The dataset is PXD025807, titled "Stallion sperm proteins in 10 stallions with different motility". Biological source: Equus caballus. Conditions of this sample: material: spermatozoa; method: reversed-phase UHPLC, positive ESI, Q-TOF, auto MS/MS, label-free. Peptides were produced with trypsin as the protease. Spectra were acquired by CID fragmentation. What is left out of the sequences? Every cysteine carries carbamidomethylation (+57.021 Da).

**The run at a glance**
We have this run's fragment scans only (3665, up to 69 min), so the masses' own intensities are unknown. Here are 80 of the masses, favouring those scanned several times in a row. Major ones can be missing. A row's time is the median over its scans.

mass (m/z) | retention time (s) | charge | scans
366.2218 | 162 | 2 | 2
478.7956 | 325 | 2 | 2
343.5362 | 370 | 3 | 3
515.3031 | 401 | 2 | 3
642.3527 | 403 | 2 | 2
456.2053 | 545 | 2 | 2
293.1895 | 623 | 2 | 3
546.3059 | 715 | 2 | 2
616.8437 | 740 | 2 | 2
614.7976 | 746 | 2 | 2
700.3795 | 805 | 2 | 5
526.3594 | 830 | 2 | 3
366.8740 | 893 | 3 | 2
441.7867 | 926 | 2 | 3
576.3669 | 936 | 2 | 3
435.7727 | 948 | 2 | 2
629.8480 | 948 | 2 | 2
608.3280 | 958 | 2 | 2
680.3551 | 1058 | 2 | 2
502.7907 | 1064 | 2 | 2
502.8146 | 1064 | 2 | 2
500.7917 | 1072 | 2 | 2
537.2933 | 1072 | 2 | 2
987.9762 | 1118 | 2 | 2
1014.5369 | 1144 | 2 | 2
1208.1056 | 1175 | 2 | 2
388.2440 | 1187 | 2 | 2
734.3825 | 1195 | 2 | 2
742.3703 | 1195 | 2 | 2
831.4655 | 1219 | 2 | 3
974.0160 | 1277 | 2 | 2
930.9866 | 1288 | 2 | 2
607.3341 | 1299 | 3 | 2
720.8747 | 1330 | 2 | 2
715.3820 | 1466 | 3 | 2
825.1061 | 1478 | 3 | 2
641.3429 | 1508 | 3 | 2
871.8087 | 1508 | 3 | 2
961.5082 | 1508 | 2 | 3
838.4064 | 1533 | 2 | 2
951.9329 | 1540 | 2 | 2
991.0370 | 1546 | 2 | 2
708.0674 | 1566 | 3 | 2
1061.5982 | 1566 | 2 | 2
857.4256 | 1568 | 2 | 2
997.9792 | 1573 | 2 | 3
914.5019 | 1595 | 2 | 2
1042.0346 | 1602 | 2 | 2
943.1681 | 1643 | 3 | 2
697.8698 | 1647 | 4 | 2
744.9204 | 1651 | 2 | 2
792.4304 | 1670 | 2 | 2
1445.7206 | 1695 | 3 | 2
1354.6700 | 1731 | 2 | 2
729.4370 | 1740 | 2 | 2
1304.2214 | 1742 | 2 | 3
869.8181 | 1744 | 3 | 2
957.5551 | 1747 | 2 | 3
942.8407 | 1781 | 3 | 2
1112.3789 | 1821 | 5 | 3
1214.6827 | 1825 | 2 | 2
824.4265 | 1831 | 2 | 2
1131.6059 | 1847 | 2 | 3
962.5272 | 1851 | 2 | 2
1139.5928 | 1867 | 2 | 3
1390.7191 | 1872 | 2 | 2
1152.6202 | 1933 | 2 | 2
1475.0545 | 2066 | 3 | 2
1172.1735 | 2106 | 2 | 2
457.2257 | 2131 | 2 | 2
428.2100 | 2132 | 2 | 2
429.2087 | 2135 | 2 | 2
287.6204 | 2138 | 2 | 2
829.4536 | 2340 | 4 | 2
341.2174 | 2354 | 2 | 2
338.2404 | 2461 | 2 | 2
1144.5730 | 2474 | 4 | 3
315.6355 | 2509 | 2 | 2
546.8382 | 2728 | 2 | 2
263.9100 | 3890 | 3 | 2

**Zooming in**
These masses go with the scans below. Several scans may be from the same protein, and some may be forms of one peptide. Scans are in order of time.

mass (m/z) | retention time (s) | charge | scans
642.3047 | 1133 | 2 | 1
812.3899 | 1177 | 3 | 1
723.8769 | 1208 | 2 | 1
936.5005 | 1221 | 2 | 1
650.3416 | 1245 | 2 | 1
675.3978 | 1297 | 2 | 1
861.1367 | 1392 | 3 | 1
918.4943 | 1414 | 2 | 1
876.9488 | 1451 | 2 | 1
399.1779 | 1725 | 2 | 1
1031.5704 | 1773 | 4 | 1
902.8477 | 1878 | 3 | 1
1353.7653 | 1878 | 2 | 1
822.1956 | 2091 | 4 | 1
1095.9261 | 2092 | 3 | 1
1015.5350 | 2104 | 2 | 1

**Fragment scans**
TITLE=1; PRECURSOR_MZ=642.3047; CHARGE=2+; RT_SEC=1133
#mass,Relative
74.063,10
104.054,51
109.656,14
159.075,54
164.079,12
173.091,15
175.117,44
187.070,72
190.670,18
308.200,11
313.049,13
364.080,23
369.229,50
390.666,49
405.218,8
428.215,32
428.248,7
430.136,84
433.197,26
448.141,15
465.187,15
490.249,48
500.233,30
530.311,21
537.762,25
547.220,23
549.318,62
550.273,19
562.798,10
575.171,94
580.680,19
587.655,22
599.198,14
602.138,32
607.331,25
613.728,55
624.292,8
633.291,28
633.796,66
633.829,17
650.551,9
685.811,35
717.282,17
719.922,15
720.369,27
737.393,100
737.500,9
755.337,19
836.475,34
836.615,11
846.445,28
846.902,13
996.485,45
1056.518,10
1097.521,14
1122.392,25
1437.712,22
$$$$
Matches:
- DATCVSTFLNR 99%
Protein: Disintegrin and metalloproteinase domain-containing protein 5-like (A0A3Q2LQL9)
Assignments: y1 175.117; y4 549.318; y6 737.393; y7 836.475; y8 996.485; y9 1097.521; b2 187.070; b5 547.220; y6-NH3 720.369; b4-H2O 430.136; b7-H2O 717.282; a2 159.075; parent-H2O²⁺ 633.291; parent-NH3²⁺ 633.796; int AT 173.091

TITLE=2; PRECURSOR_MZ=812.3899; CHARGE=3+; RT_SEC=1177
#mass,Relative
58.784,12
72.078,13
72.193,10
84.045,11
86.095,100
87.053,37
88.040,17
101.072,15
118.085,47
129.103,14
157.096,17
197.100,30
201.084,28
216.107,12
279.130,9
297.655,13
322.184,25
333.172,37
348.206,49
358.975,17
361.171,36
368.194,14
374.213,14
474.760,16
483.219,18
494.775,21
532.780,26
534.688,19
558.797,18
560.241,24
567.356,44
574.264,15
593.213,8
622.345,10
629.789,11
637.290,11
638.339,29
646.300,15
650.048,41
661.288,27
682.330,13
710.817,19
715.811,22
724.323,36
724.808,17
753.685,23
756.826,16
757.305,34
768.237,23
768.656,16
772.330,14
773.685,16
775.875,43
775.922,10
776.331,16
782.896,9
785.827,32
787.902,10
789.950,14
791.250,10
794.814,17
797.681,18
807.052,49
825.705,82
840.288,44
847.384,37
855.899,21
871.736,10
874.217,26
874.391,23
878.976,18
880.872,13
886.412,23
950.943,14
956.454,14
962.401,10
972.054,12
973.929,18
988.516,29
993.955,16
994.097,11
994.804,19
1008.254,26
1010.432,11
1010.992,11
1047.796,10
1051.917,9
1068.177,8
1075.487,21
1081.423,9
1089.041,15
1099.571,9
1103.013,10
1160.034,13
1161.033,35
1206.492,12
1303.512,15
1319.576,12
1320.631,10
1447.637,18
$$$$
Matches:
- AEKGPMMEMNSIQPVKETTTNV 90%
Protein: Solute carrier family 2, facilitated glucose transporter member 3 (SLC2A3, A0A9L0RYT5)
Assignments: y1 118.085; y3 333.172; y9 988.516; y9²⁺ 494.775; y10²⁺ 558.797; b2 201.084; b8 874.391; b10²⁺ 560.241; b11 1206.492; b12 1319.576; b13 1447.637; b13²⁺ 724.323; b17²⁺ 950.943; y6-H2O 646.300; y10-NH3 1099.571; b4-H2O 368.194; b13-NH3²⁺ 715.811; imm E-H2O 84.045; imm L/I 86.095; imm Q 101.072

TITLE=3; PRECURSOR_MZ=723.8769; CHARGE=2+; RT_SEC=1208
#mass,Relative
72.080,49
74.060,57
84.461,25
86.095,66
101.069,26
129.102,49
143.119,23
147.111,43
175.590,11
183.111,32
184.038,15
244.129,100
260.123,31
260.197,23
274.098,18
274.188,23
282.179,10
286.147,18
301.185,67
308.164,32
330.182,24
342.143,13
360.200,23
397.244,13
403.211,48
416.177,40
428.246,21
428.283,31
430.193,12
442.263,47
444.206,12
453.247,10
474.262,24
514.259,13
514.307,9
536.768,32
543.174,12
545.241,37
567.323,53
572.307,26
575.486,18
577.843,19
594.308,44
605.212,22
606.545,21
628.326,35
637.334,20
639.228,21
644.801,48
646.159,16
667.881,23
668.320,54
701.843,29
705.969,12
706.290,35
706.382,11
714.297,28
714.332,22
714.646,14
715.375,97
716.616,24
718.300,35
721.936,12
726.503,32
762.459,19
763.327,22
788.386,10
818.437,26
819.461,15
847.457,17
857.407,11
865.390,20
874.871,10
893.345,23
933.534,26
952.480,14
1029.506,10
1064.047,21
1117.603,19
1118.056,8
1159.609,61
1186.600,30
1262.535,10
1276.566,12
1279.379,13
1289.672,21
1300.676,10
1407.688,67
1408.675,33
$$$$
Matches: none found

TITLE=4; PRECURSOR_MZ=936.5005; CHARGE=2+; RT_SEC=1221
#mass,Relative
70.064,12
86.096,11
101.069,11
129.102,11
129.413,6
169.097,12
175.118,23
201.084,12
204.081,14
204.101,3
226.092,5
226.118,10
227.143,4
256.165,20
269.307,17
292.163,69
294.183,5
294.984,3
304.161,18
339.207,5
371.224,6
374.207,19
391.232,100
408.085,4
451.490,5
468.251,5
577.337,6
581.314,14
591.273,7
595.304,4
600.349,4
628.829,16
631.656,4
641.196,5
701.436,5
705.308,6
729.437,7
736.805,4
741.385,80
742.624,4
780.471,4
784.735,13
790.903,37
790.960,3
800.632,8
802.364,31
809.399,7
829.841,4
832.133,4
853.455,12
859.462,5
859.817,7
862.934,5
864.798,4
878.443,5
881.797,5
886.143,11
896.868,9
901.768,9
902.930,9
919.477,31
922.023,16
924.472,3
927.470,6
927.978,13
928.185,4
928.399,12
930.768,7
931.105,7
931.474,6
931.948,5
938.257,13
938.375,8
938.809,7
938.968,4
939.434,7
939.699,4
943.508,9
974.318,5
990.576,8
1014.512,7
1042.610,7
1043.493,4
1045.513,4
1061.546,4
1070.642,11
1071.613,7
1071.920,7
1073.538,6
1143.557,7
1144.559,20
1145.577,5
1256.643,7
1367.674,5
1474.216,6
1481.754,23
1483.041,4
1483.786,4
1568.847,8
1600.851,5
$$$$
Matches:
- YKVPQLEIVPNSAEER 99%
Protein: Alpha-S1-casein (CSN1S1, P02662, Bos taurus), a common contaminant
Assignments: y1 175.118; y2 304.161; y5 591.273; y6 705.308; y7 802.364; y9 1014.512; y10 1143.557; y11 1256.643; y11²⁺ 628.829; y13 1481.754; y13²⁺ 741.385; y14²⁺ 790.903; b2 292.163; b3 391.232; b6 729.437; b9 1070.642; b14 1568.847; y12-NH3 1367.674; b3-NH3 374.207; a6 701.436; parent-NH3²⁺ 927.978; int AE 201.084; int PQ 226.118; imm P 70.064; imm L/I 86.096; imm Q 101.069

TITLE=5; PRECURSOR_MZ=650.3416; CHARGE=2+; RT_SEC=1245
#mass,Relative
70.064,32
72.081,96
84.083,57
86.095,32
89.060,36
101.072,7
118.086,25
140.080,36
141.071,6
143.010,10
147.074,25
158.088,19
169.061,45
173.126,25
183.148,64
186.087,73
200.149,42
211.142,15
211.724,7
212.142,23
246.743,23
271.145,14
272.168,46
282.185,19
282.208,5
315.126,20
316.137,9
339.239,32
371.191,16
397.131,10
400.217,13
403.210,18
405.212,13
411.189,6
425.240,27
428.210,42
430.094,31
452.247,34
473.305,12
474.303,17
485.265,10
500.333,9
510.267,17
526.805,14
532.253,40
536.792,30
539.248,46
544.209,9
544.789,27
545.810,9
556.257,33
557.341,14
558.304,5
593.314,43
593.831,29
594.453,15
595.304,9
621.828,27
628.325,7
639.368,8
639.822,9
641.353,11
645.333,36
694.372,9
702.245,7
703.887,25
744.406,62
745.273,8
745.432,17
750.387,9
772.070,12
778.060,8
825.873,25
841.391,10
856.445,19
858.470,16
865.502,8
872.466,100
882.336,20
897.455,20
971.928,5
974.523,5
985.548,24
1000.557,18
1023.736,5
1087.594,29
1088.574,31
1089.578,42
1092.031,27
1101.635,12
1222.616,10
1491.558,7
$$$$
Matches:
- GQELQVLEMPR 99%
Protein: Family with sequence similarity 205 member A (LOC100060718, A0A5F5PG83)
Assignments: y2 272.168; y3 403.210; y4 532.253; y5 645.333; y6 744.406; y7 872.466; y8 985.548; y10²⁺ 621.828; b2 186.087; b3 315.126; b4 428.210; b8 897.455; y5-NH3 628.325; b2-NH3 169.061; b4-NH3 411.189; b5-NH3 539.248; a4 400.217; int QEL 371.191; imm P 70.064; imm V 72.081; imm L/I 86.095

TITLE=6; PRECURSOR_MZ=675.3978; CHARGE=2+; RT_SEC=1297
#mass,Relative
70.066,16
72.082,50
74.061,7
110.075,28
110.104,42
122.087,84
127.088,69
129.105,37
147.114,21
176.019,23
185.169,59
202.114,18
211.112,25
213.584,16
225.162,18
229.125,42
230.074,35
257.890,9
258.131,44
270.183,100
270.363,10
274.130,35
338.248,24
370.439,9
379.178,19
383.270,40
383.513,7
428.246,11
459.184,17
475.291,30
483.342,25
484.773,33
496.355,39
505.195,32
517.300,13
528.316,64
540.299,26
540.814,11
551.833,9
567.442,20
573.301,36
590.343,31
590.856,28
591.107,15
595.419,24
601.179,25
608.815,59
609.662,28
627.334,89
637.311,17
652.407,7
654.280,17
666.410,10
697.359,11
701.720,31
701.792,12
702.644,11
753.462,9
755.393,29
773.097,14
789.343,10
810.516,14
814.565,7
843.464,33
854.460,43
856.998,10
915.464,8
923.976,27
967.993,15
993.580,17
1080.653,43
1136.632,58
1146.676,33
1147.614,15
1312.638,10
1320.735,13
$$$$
Matches:
- GLVLLVQSHLDR 99%
Protein: Spermatogenesis-associated protein 31E1-like (LOC102147401, A0A5F5PHU1)
Assignments: y4 540.299; y5 627.334; y6 755.393; y7 854.460; y9²⁺ 540.814; y10²⁺ 590.343; b3 270.183; b4 383.270; b5 496.355; b6 595.419; b8 810.516; parent-H2O²⁺ 666.410; imm V 72.082; imm H 110.075

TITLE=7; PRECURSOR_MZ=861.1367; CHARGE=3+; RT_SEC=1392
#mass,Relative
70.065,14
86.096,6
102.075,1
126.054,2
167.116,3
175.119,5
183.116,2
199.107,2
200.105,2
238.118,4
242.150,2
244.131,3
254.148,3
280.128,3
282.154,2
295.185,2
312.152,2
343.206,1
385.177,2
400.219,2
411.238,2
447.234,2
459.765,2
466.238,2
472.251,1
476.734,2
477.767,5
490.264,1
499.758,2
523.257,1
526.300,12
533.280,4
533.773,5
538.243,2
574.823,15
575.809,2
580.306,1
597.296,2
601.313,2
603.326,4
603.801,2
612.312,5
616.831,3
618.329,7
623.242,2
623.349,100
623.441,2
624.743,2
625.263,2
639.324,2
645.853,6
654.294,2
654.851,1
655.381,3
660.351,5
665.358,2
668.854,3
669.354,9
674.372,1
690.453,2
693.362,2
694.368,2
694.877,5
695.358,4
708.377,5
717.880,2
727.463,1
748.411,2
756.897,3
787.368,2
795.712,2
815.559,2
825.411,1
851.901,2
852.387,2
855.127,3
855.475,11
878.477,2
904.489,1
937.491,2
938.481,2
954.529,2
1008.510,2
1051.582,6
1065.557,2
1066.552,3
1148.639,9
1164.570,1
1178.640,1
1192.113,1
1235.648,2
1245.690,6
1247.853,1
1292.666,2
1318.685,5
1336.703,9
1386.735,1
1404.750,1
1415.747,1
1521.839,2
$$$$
Matches:
- IGSNALHMIQLGTPPPPTTQALPAR 99%
Protein: Acrosin (ACR, F6ZRT9)
Assignments: y1 175.119; y3 343.206; y6 655.381; y9 954.529; y9²⁺ 477.767; y10 1051.582; y10²⁺ 526.300; y11 1148.639; y11²⁺ 574.823; y12 1245.690; y12²⁺ 623.349; b7 693.362; b9 937.491; b10 1065.557; b10²⁺ 533.280; b11 1178.640; b12 1235.648; b12²⁺ 618.329; b13 1336.703; b13²⁺ 668.854; y13-NH3²⁺ 665.358; y14-NH3 1386.735; b13-H2O 1318.685; b13-NH3²⁺ 660.351; b14-H2O 1415.747; b14-H2O²⁺ 708.377; b15-H2O²⁺ 756.897; b18-H2O²⁺ 904.489; parent-H2O³⁺ 855.127; parent-NH3³⁺ 855.475; int TP 199.107; int IQ 242.150; int QLGT 400.219; int PPPPT 490.264; imm P 70.065; imm L/I 86.096

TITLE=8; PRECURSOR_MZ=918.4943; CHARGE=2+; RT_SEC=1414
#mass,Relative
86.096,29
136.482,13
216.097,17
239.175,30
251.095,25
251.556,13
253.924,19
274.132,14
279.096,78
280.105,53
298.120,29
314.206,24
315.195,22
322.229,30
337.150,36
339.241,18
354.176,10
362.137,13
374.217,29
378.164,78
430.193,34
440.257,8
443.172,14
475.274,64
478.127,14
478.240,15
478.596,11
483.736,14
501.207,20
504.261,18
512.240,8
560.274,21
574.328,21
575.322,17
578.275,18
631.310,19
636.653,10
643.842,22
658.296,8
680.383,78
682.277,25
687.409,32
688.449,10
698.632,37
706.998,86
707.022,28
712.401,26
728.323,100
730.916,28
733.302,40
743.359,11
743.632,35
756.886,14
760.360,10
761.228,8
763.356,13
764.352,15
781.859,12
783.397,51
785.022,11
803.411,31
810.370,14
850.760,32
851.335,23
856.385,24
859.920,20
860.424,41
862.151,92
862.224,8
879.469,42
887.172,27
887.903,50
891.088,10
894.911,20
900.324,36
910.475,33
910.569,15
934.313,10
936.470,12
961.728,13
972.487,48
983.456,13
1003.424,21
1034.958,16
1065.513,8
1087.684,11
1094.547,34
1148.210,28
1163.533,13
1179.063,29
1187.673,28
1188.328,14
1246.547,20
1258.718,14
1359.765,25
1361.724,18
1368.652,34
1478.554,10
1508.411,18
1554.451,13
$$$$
Matches:
- DYVVTANSSLVIVTAGAR 99%
Protein: L-lactate dehydrogenase (LDHAL6B, A0A9L0SXS2)
Assignments: y4 374.217; y6 574.328; y7 687.409; y12 1187.673; y13 1258.718; y14 1359.765; y14²⁺ 680.383; b2 279.096; b3 378.164; b5 578.275; b7 763.356; b13 1361.724; b5-H2O 560.274; b6-H2O 631.310; imm L/I 86.096

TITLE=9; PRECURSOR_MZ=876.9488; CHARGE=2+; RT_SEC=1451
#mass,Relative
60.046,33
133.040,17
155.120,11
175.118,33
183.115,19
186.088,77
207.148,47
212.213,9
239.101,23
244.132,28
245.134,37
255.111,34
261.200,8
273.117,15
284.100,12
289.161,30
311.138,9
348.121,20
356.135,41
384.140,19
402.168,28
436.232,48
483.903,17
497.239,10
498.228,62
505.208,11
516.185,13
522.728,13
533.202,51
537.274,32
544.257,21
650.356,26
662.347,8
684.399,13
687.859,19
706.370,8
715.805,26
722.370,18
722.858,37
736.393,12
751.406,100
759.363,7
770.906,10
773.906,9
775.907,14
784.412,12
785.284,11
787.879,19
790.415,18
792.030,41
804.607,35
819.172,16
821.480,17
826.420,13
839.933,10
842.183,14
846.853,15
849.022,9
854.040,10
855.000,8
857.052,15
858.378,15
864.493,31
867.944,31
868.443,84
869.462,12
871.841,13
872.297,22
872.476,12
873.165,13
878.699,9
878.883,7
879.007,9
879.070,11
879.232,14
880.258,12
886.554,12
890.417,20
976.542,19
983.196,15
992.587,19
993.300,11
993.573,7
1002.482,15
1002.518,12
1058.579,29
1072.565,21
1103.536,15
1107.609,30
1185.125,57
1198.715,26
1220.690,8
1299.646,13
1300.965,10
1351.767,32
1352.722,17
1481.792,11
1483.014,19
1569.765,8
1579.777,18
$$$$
Matches:
- NASEMIDKLTLTFNR 99%
Protein: ATP synthase subunit gamma (ATP5F1C, A0A3Q2HP00)
Assignments: y1 175.118; y2 289.161; y3 436.232; y4 537.274; y5 650.356; y6 751.406; y7 864.493; y8 992.587; y9 1107.609; y10 1220.690; y13²⁺ 784.412; b2 186.088; b3 273.117; b4 402.168; b5 533.202; b9 1002.482; b10 1103.536; y13-NH3²⁺ 775.907; b3-H2O 255.111; b5-NH3 516.185; b12-H2O 1299.646; a5 505.208; parent-H2O²⁺ 867.944; parent-NH3²⁺ 868.443; int SEM 348.121

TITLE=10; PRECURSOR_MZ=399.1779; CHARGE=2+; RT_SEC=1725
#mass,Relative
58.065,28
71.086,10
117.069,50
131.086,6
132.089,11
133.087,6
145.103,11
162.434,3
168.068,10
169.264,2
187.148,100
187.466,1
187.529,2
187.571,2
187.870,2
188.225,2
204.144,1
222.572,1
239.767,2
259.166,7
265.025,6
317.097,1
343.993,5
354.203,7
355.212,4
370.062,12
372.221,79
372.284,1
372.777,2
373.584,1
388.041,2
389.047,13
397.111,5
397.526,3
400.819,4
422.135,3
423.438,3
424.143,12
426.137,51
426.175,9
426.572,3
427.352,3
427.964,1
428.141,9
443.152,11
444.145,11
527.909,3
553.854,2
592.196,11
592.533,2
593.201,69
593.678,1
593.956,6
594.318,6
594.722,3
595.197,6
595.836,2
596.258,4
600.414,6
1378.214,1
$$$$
Matches: unidentified

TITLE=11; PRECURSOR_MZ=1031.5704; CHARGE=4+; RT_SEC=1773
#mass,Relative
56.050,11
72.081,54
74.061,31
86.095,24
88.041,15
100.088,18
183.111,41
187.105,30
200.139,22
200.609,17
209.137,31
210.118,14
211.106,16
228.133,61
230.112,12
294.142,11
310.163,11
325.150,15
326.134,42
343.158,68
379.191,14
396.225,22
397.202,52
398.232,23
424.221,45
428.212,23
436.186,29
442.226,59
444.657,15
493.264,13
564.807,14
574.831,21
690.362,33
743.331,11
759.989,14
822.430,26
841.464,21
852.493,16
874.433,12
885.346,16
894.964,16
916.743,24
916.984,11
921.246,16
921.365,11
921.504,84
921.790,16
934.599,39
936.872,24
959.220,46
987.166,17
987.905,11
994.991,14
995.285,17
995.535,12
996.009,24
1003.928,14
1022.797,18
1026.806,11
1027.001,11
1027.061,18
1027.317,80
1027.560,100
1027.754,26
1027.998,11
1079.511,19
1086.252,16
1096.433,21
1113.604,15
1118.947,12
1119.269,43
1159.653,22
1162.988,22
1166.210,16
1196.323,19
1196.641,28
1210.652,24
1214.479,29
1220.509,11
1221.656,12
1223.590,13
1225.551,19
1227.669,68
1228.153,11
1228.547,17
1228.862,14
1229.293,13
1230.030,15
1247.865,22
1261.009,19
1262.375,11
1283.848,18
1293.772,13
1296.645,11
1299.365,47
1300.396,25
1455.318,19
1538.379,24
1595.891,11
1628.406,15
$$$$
Matches:
- QVDVPTQTGAFGILAAHVPTLQVLRPGLVVVHAEDGTTSK isolated at M+1 50%
Protein: ATP synthase F(1) complex subunit delta, mitochondrial (ATP5F1D, H9GZX2), if the peptide is right
Assignments: y1²⁺ 74.061; y5 493.264; y27³⁺ 936.872; y33³⁺ 1118.947; y36³⁺ 1227.669; b2 228.133; b3 343.158; b4 442.226; b35³⁺ 1210.652; b2-H2O 210.118; b2-NH3 211.106; b3-H2O 325.150; b3-NH3 326.134; b4-H2O 424.221; b13-H2O 1296.645; b18-NH3²⁺ 894.964; a2 200.139; parent-H2O⁴⁺ 1026.806; parent-NH3⁴⁺ 1027.061; int TGA 230.112; int PTQT 428.212; imm V 72.081; imm L/I 86.095; parent-NH3⁴⁺ iso1 1027.317; parent-NH3⁴⁺ iso2 1027.560

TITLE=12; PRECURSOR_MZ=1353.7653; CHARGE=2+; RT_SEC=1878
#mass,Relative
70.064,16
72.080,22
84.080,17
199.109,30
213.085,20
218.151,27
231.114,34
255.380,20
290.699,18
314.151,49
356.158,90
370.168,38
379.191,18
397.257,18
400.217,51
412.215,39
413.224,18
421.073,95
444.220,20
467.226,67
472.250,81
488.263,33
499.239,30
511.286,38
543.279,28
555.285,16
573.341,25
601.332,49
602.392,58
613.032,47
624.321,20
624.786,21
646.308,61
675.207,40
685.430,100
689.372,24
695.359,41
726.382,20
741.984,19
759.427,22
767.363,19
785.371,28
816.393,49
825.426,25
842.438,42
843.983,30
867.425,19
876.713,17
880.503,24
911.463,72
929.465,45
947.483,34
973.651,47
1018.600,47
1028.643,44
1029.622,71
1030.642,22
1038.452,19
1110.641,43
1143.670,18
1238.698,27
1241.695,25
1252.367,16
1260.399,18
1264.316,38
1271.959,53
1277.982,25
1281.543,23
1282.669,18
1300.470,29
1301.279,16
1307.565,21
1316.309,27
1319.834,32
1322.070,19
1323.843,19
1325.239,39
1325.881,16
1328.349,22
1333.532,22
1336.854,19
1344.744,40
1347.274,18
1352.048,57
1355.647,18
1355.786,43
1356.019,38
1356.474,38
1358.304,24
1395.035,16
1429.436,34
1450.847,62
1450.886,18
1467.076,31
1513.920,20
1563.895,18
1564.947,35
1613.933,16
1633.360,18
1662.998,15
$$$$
Matches:
- MVTVGIASTSPVLPLPDVMLLARPTK 90%
Protein: Golgi associated RAB2B interactor family member 3 (GARIN3, A0A9L0SY79)
Assignments: y6 685.430; y9 1028.643; y10 1143.670; y13 1450.847; y15 1662.998; y24²⁺ 1238.698; b2 231.114; b5 488.263; b6 601.332; b10 947.483; b16 1563.895; b3-H2O 314.151; b4-H2O 413.224; b9-H2O 842.438; b10-H2O 929.465; a6 573.341; parent-H2O²⁺ 1344.744; imm P 70.064; imm V 72.080; imm K-NH3 84.080

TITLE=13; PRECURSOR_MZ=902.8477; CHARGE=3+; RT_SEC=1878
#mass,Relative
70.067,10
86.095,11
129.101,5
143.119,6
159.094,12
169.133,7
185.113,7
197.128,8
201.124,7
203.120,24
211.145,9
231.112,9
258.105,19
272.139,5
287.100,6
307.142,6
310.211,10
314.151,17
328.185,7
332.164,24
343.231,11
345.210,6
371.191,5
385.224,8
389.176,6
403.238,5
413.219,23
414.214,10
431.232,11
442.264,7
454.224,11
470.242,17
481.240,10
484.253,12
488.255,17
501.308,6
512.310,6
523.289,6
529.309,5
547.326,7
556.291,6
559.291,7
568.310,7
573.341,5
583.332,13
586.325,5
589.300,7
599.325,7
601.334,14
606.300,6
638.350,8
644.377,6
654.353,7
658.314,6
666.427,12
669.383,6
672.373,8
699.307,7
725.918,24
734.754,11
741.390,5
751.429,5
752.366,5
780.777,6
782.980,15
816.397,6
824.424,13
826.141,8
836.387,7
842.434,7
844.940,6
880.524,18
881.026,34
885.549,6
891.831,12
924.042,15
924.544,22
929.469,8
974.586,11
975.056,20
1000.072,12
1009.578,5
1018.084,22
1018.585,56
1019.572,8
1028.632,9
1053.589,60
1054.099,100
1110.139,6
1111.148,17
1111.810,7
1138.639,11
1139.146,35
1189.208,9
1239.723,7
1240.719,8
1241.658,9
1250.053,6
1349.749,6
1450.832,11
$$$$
Same neutral mass as scan 12, in a different charge state and at about the same time. Recurring here: that scan's b2, b5, b6, y9 and y13.
Matches:
- MVTVGIASTSPVLPLPDVMLLARPTK 99%
Protein: Golgi associated RAB2B interactor family member 3 (GARIN3, A0A9L0SY79)
Assignments: y3 345.210; y4 501.308; y9 1028.632; y11 1240.719; y13 1450.832; y13²⁺ 725.918; y16²⁺ 880.524; y17²⁺ 924.042; y18²⁺ 974.586; y19²⁺ 1018.084; y20²⁺ 1053.589; y21²⁺ 1110.139; y22²⁺ 1138.639; y24³⁺ 826.141; b2 231.112; b3 332.164; b4 431.232; b5 488.255; b6 601.334; b7 672.373; y1-H2O 129.101; y3-NH3 328.185; y19-NH3²⁺ 1009.578; b3-H2O 314.151; b4-H2O 413.219; b5-H2O 470.242; b6-H2O 583.332; b7-H2O 654.353; b8-H2O 741.390; b9-H2O 842.434; b10-H2O 929.469; a2 203.120; a4 403.238; a6 573.341; a7 644.377; int PVL 310.211; imm P 70.067; imm L/I 86.095; y16²⁺ iso1 881.026; y17²⁺ iso1 924.544; y20²⁺ iso1 1054.099

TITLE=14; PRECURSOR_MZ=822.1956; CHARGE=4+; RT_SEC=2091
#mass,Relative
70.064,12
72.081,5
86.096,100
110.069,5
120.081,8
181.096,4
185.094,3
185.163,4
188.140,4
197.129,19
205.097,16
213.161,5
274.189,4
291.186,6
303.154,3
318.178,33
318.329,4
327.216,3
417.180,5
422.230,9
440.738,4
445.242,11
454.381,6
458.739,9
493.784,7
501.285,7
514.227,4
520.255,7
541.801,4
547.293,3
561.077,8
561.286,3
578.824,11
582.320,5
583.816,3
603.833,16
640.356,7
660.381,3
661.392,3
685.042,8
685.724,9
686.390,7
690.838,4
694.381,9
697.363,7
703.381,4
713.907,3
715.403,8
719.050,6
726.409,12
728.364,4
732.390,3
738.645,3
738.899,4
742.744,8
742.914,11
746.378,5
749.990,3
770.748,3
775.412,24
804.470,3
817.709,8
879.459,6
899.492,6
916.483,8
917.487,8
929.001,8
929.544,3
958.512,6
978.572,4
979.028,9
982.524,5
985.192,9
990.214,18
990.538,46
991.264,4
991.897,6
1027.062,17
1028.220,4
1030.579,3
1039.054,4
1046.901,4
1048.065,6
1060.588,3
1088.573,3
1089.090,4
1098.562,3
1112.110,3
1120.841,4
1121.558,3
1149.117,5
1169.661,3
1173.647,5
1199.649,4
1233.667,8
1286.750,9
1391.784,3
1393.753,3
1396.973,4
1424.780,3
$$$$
Matches:
- FGLPSPDHVLGLPVGNYVHLLATIDGVMVVR 90%
Protein: NADH-cytochrome b5 reductase (CYB5R2, A0A9L0TM57)
Assignments: y2 274.189; y6 660.381; y7 775.412; y10 1060.588; y11 1173.647; y12 1286.750; y17²⁺ 929.001; y19²⁺ 1027.062; y19³⁺ 685.042; y21²⁺ 1112.110; y28³⁺ 990.214; y30³⁺ 1046.901; b2 205.097; b3 318.178; b12 1233.667; b14²⁺ 715.403; b21³⁺ 742.744; b22²⁺ 1149.117; b23²⁺ 1199.649; y11-NH3²⁺ 578.824; b20-H2O²⁺ 1048.065; parent-H2O⁴⁺ 817.709; int VL-CO 185.163; int PV 197.129; int VL 213.161; imm P 70.064; imm V 72.081; imm L/I 86.096; imm H 110.069; imm F 120.081

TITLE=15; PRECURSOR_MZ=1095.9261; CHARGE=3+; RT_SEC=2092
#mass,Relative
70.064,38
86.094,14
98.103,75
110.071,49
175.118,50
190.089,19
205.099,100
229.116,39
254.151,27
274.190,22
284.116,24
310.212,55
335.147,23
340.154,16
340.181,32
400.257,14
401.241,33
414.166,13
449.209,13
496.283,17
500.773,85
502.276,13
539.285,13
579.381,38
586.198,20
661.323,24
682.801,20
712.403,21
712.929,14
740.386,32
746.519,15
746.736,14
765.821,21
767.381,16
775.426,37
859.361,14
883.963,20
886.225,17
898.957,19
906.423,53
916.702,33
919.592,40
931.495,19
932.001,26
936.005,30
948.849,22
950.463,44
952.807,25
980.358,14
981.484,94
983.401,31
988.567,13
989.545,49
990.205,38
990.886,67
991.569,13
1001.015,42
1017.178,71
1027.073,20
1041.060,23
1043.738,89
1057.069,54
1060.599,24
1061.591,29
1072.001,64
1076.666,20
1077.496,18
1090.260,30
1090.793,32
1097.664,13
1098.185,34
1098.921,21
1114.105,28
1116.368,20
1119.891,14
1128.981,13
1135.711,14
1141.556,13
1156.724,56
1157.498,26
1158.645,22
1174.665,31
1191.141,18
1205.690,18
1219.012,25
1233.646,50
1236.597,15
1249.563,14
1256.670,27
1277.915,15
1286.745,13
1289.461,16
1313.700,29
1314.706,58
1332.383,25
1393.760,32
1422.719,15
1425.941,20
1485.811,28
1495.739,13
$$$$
Same neutral mass as scan 14, at another charge and at about the same time. The peaks in common include that scan's b2, b12, y2, y7, y10, y12, y19²⁺ and y28³⁺.
Matches:
- FGLPSPDHVLGLPVGNYVHLLATIDGVMVVR 90%
Protein: NADH-cytochrome b5 reductase (CYB5R2, A0A9L0TM57)
Assignments: y1 175.118; y2 274.190; y7 775.426; y9 989.545; y10 1060.599; y12 1286.745; y13²⁺ 712.403; y19²⁺ 1027.073; y28³⁺ 990.205; b2 205.099; b9 950.463; b12 1233.646; b18²⁺ 932.001; b20²⁺ 1057.069; b25²⁺ 1313.700; b23-NH3²⁺ 1191.141; parent-NH3³⁺ 1090.260; int PVG 254.151; int LPV 310.212; imm P 70.064; imm L/I 86.094; imm H 110.071

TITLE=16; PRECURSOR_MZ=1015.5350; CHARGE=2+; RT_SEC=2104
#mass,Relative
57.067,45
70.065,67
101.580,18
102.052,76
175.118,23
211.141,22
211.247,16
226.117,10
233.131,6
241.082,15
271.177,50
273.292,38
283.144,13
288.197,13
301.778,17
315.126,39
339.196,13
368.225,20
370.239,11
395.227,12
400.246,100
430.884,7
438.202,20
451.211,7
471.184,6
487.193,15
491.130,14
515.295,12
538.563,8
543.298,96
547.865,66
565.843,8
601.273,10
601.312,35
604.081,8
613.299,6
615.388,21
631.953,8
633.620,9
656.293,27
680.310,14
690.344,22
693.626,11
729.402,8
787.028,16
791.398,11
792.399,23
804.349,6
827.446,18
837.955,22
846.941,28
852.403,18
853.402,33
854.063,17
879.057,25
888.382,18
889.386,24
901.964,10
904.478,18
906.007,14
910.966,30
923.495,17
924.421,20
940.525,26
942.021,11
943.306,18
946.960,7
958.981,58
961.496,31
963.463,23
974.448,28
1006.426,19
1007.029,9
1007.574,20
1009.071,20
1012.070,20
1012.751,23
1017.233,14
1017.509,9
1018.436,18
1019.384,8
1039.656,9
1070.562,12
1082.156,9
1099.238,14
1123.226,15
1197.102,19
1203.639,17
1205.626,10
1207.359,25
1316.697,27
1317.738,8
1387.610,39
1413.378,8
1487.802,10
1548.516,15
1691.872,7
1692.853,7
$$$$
Matches:
- IPQGFGNLLEGLTCEILR 99%
Protein: Sperm surface protein Sp17 (SPA17, F6U860)
Assignments: y1 175.118; y6 791.398; y7 904.478; y8 961.496; y10 1203.639; y13 1487.802; y15 1691.872; y17²⁺ 958.981; b2 211.141; b3 339.196; b5 543.298; b8 827.446; b9 940.525; y2-NH3 271.177; y16-NH3²⁺ 901.964; b9-NH3 923.495; a5 515.295; parent-NH3²⁺ 1007.029; int PQGFGN 601.273; imm P 70.065

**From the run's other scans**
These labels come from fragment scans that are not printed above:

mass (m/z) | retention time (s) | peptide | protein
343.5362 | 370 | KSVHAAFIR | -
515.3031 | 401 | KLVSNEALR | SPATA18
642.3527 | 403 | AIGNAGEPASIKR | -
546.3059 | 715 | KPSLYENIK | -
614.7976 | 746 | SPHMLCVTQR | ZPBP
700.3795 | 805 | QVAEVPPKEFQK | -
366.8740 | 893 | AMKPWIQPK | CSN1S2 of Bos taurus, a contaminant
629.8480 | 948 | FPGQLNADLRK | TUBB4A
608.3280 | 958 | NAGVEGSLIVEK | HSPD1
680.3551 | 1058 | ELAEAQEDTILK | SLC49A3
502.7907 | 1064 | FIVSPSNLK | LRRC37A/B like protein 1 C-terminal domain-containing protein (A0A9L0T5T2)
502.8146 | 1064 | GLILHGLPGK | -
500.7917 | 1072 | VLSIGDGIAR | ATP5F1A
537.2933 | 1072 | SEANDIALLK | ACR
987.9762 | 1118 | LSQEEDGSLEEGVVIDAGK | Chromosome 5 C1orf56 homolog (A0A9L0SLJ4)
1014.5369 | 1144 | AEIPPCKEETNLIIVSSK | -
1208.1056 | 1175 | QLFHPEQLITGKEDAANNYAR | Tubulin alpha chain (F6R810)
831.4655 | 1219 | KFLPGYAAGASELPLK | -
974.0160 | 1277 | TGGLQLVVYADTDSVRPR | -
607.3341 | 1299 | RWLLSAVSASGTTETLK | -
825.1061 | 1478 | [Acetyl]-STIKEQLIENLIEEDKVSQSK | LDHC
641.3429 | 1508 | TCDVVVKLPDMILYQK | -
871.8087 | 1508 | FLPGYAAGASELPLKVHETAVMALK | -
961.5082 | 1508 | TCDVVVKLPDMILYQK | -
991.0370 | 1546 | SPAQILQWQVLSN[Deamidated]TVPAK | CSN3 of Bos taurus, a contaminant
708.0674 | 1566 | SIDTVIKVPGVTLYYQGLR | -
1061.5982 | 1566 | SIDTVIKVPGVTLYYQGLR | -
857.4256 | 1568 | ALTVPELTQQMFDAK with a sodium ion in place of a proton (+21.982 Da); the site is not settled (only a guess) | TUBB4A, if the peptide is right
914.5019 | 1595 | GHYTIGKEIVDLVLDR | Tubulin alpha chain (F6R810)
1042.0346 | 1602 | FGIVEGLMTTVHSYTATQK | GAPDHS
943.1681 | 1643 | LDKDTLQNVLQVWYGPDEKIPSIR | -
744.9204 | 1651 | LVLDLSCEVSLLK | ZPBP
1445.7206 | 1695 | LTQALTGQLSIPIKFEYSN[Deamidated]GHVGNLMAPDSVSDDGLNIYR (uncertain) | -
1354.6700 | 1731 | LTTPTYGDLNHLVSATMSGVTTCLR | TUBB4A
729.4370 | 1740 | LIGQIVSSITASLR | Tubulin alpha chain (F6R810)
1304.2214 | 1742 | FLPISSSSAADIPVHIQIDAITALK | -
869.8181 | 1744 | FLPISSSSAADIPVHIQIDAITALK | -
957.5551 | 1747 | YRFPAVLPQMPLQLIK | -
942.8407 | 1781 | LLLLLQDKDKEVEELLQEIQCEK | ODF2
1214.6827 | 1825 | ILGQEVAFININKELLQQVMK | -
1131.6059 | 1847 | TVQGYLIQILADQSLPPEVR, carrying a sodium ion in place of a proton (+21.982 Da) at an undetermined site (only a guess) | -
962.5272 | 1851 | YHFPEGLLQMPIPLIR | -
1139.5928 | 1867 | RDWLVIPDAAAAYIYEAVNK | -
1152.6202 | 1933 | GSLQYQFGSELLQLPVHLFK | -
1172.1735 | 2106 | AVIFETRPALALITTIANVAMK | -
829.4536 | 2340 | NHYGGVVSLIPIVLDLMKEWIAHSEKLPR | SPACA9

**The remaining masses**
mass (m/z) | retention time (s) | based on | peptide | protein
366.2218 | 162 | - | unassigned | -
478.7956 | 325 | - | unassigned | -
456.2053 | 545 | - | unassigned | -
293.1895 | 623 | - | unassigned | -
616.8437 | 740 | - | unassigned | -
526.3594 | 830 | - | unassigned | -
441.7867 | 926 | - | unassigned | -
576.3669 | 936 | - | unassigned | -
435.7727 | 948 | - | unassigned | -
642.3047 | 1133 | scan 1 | DATCVSTFLNR | Disintegrin and metalloproteinase domain-containing protein 5-like (A0A3Q2LQL9)
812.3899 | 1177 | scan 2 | AEKGPMMEMNSIQPVKETTTNV | SLC2A3
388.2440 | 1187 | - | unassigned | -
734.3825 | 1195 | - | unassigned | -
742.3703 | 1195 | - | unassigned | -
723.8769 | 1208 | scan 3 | unassigned | -
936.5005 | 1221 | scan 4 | YKVPQLEIVPNSAEER | CSN1S1 of Bos taurus, a contaminant
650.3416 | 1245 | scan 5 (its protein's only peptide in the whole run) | GQELQVLEMPR | Family with sequence similarity 205 member A (A0A5F5PG83) (rests on one peptide)
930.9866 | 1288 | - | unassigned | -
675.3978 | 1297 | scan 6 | GLVLLVQSHLDR | Spermatogenesis-associated protein 31E1-like (A0A5F5PHU1)
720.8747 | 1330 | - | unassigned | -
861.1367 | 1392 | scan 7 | IGSNALHMIQLGTPPPPTTQALPAR | ACR
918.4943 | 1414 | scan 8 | DYVVTANSSLVIVTAGAR | LDHAL6B
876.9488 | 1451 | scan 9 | NASEMIDKLTLTFNR | ATP5F1C
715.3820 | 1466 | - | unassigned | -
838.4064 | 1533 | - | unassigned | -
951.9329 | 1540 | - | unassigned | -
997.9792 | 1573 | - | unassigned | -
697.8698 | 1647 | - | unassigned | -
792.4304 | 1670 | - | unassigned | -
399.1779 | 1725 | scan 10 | unassigned | -
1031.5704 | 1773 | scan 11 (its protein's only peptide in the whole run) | QVDVPTQTGAFGILAAHVPTLQVLRPGLVVVHAEDGTTSK isolated at M+1 (only a guess) | ATP5F1D, if the peptide is right (rests on one peptide)
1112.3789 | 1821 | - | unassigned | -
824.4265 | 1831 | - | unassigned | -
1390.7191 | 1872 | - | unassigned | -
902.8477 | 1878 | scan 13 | MVTVGIASTSPVLPLPDVMLLARPTK | GARIN3
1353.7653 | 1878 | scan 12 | MVTVGIASTSPVLPLPDVMLLARPTK | GARIN3
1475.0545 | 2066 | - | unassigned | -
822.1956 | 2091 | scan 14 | FGLPSPDHVLGLPVGNYVHLLATIDGVMVVR | CYB5R2
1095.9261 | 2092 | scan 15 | FGLPSPDHVLGLPVGNYVHLLATIDGVMVVR | CYB5R2
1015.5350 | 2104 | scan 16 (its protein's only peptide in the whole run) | IPQGFGNLLEGLTCEILR | SPA17 (rests on one peptide)
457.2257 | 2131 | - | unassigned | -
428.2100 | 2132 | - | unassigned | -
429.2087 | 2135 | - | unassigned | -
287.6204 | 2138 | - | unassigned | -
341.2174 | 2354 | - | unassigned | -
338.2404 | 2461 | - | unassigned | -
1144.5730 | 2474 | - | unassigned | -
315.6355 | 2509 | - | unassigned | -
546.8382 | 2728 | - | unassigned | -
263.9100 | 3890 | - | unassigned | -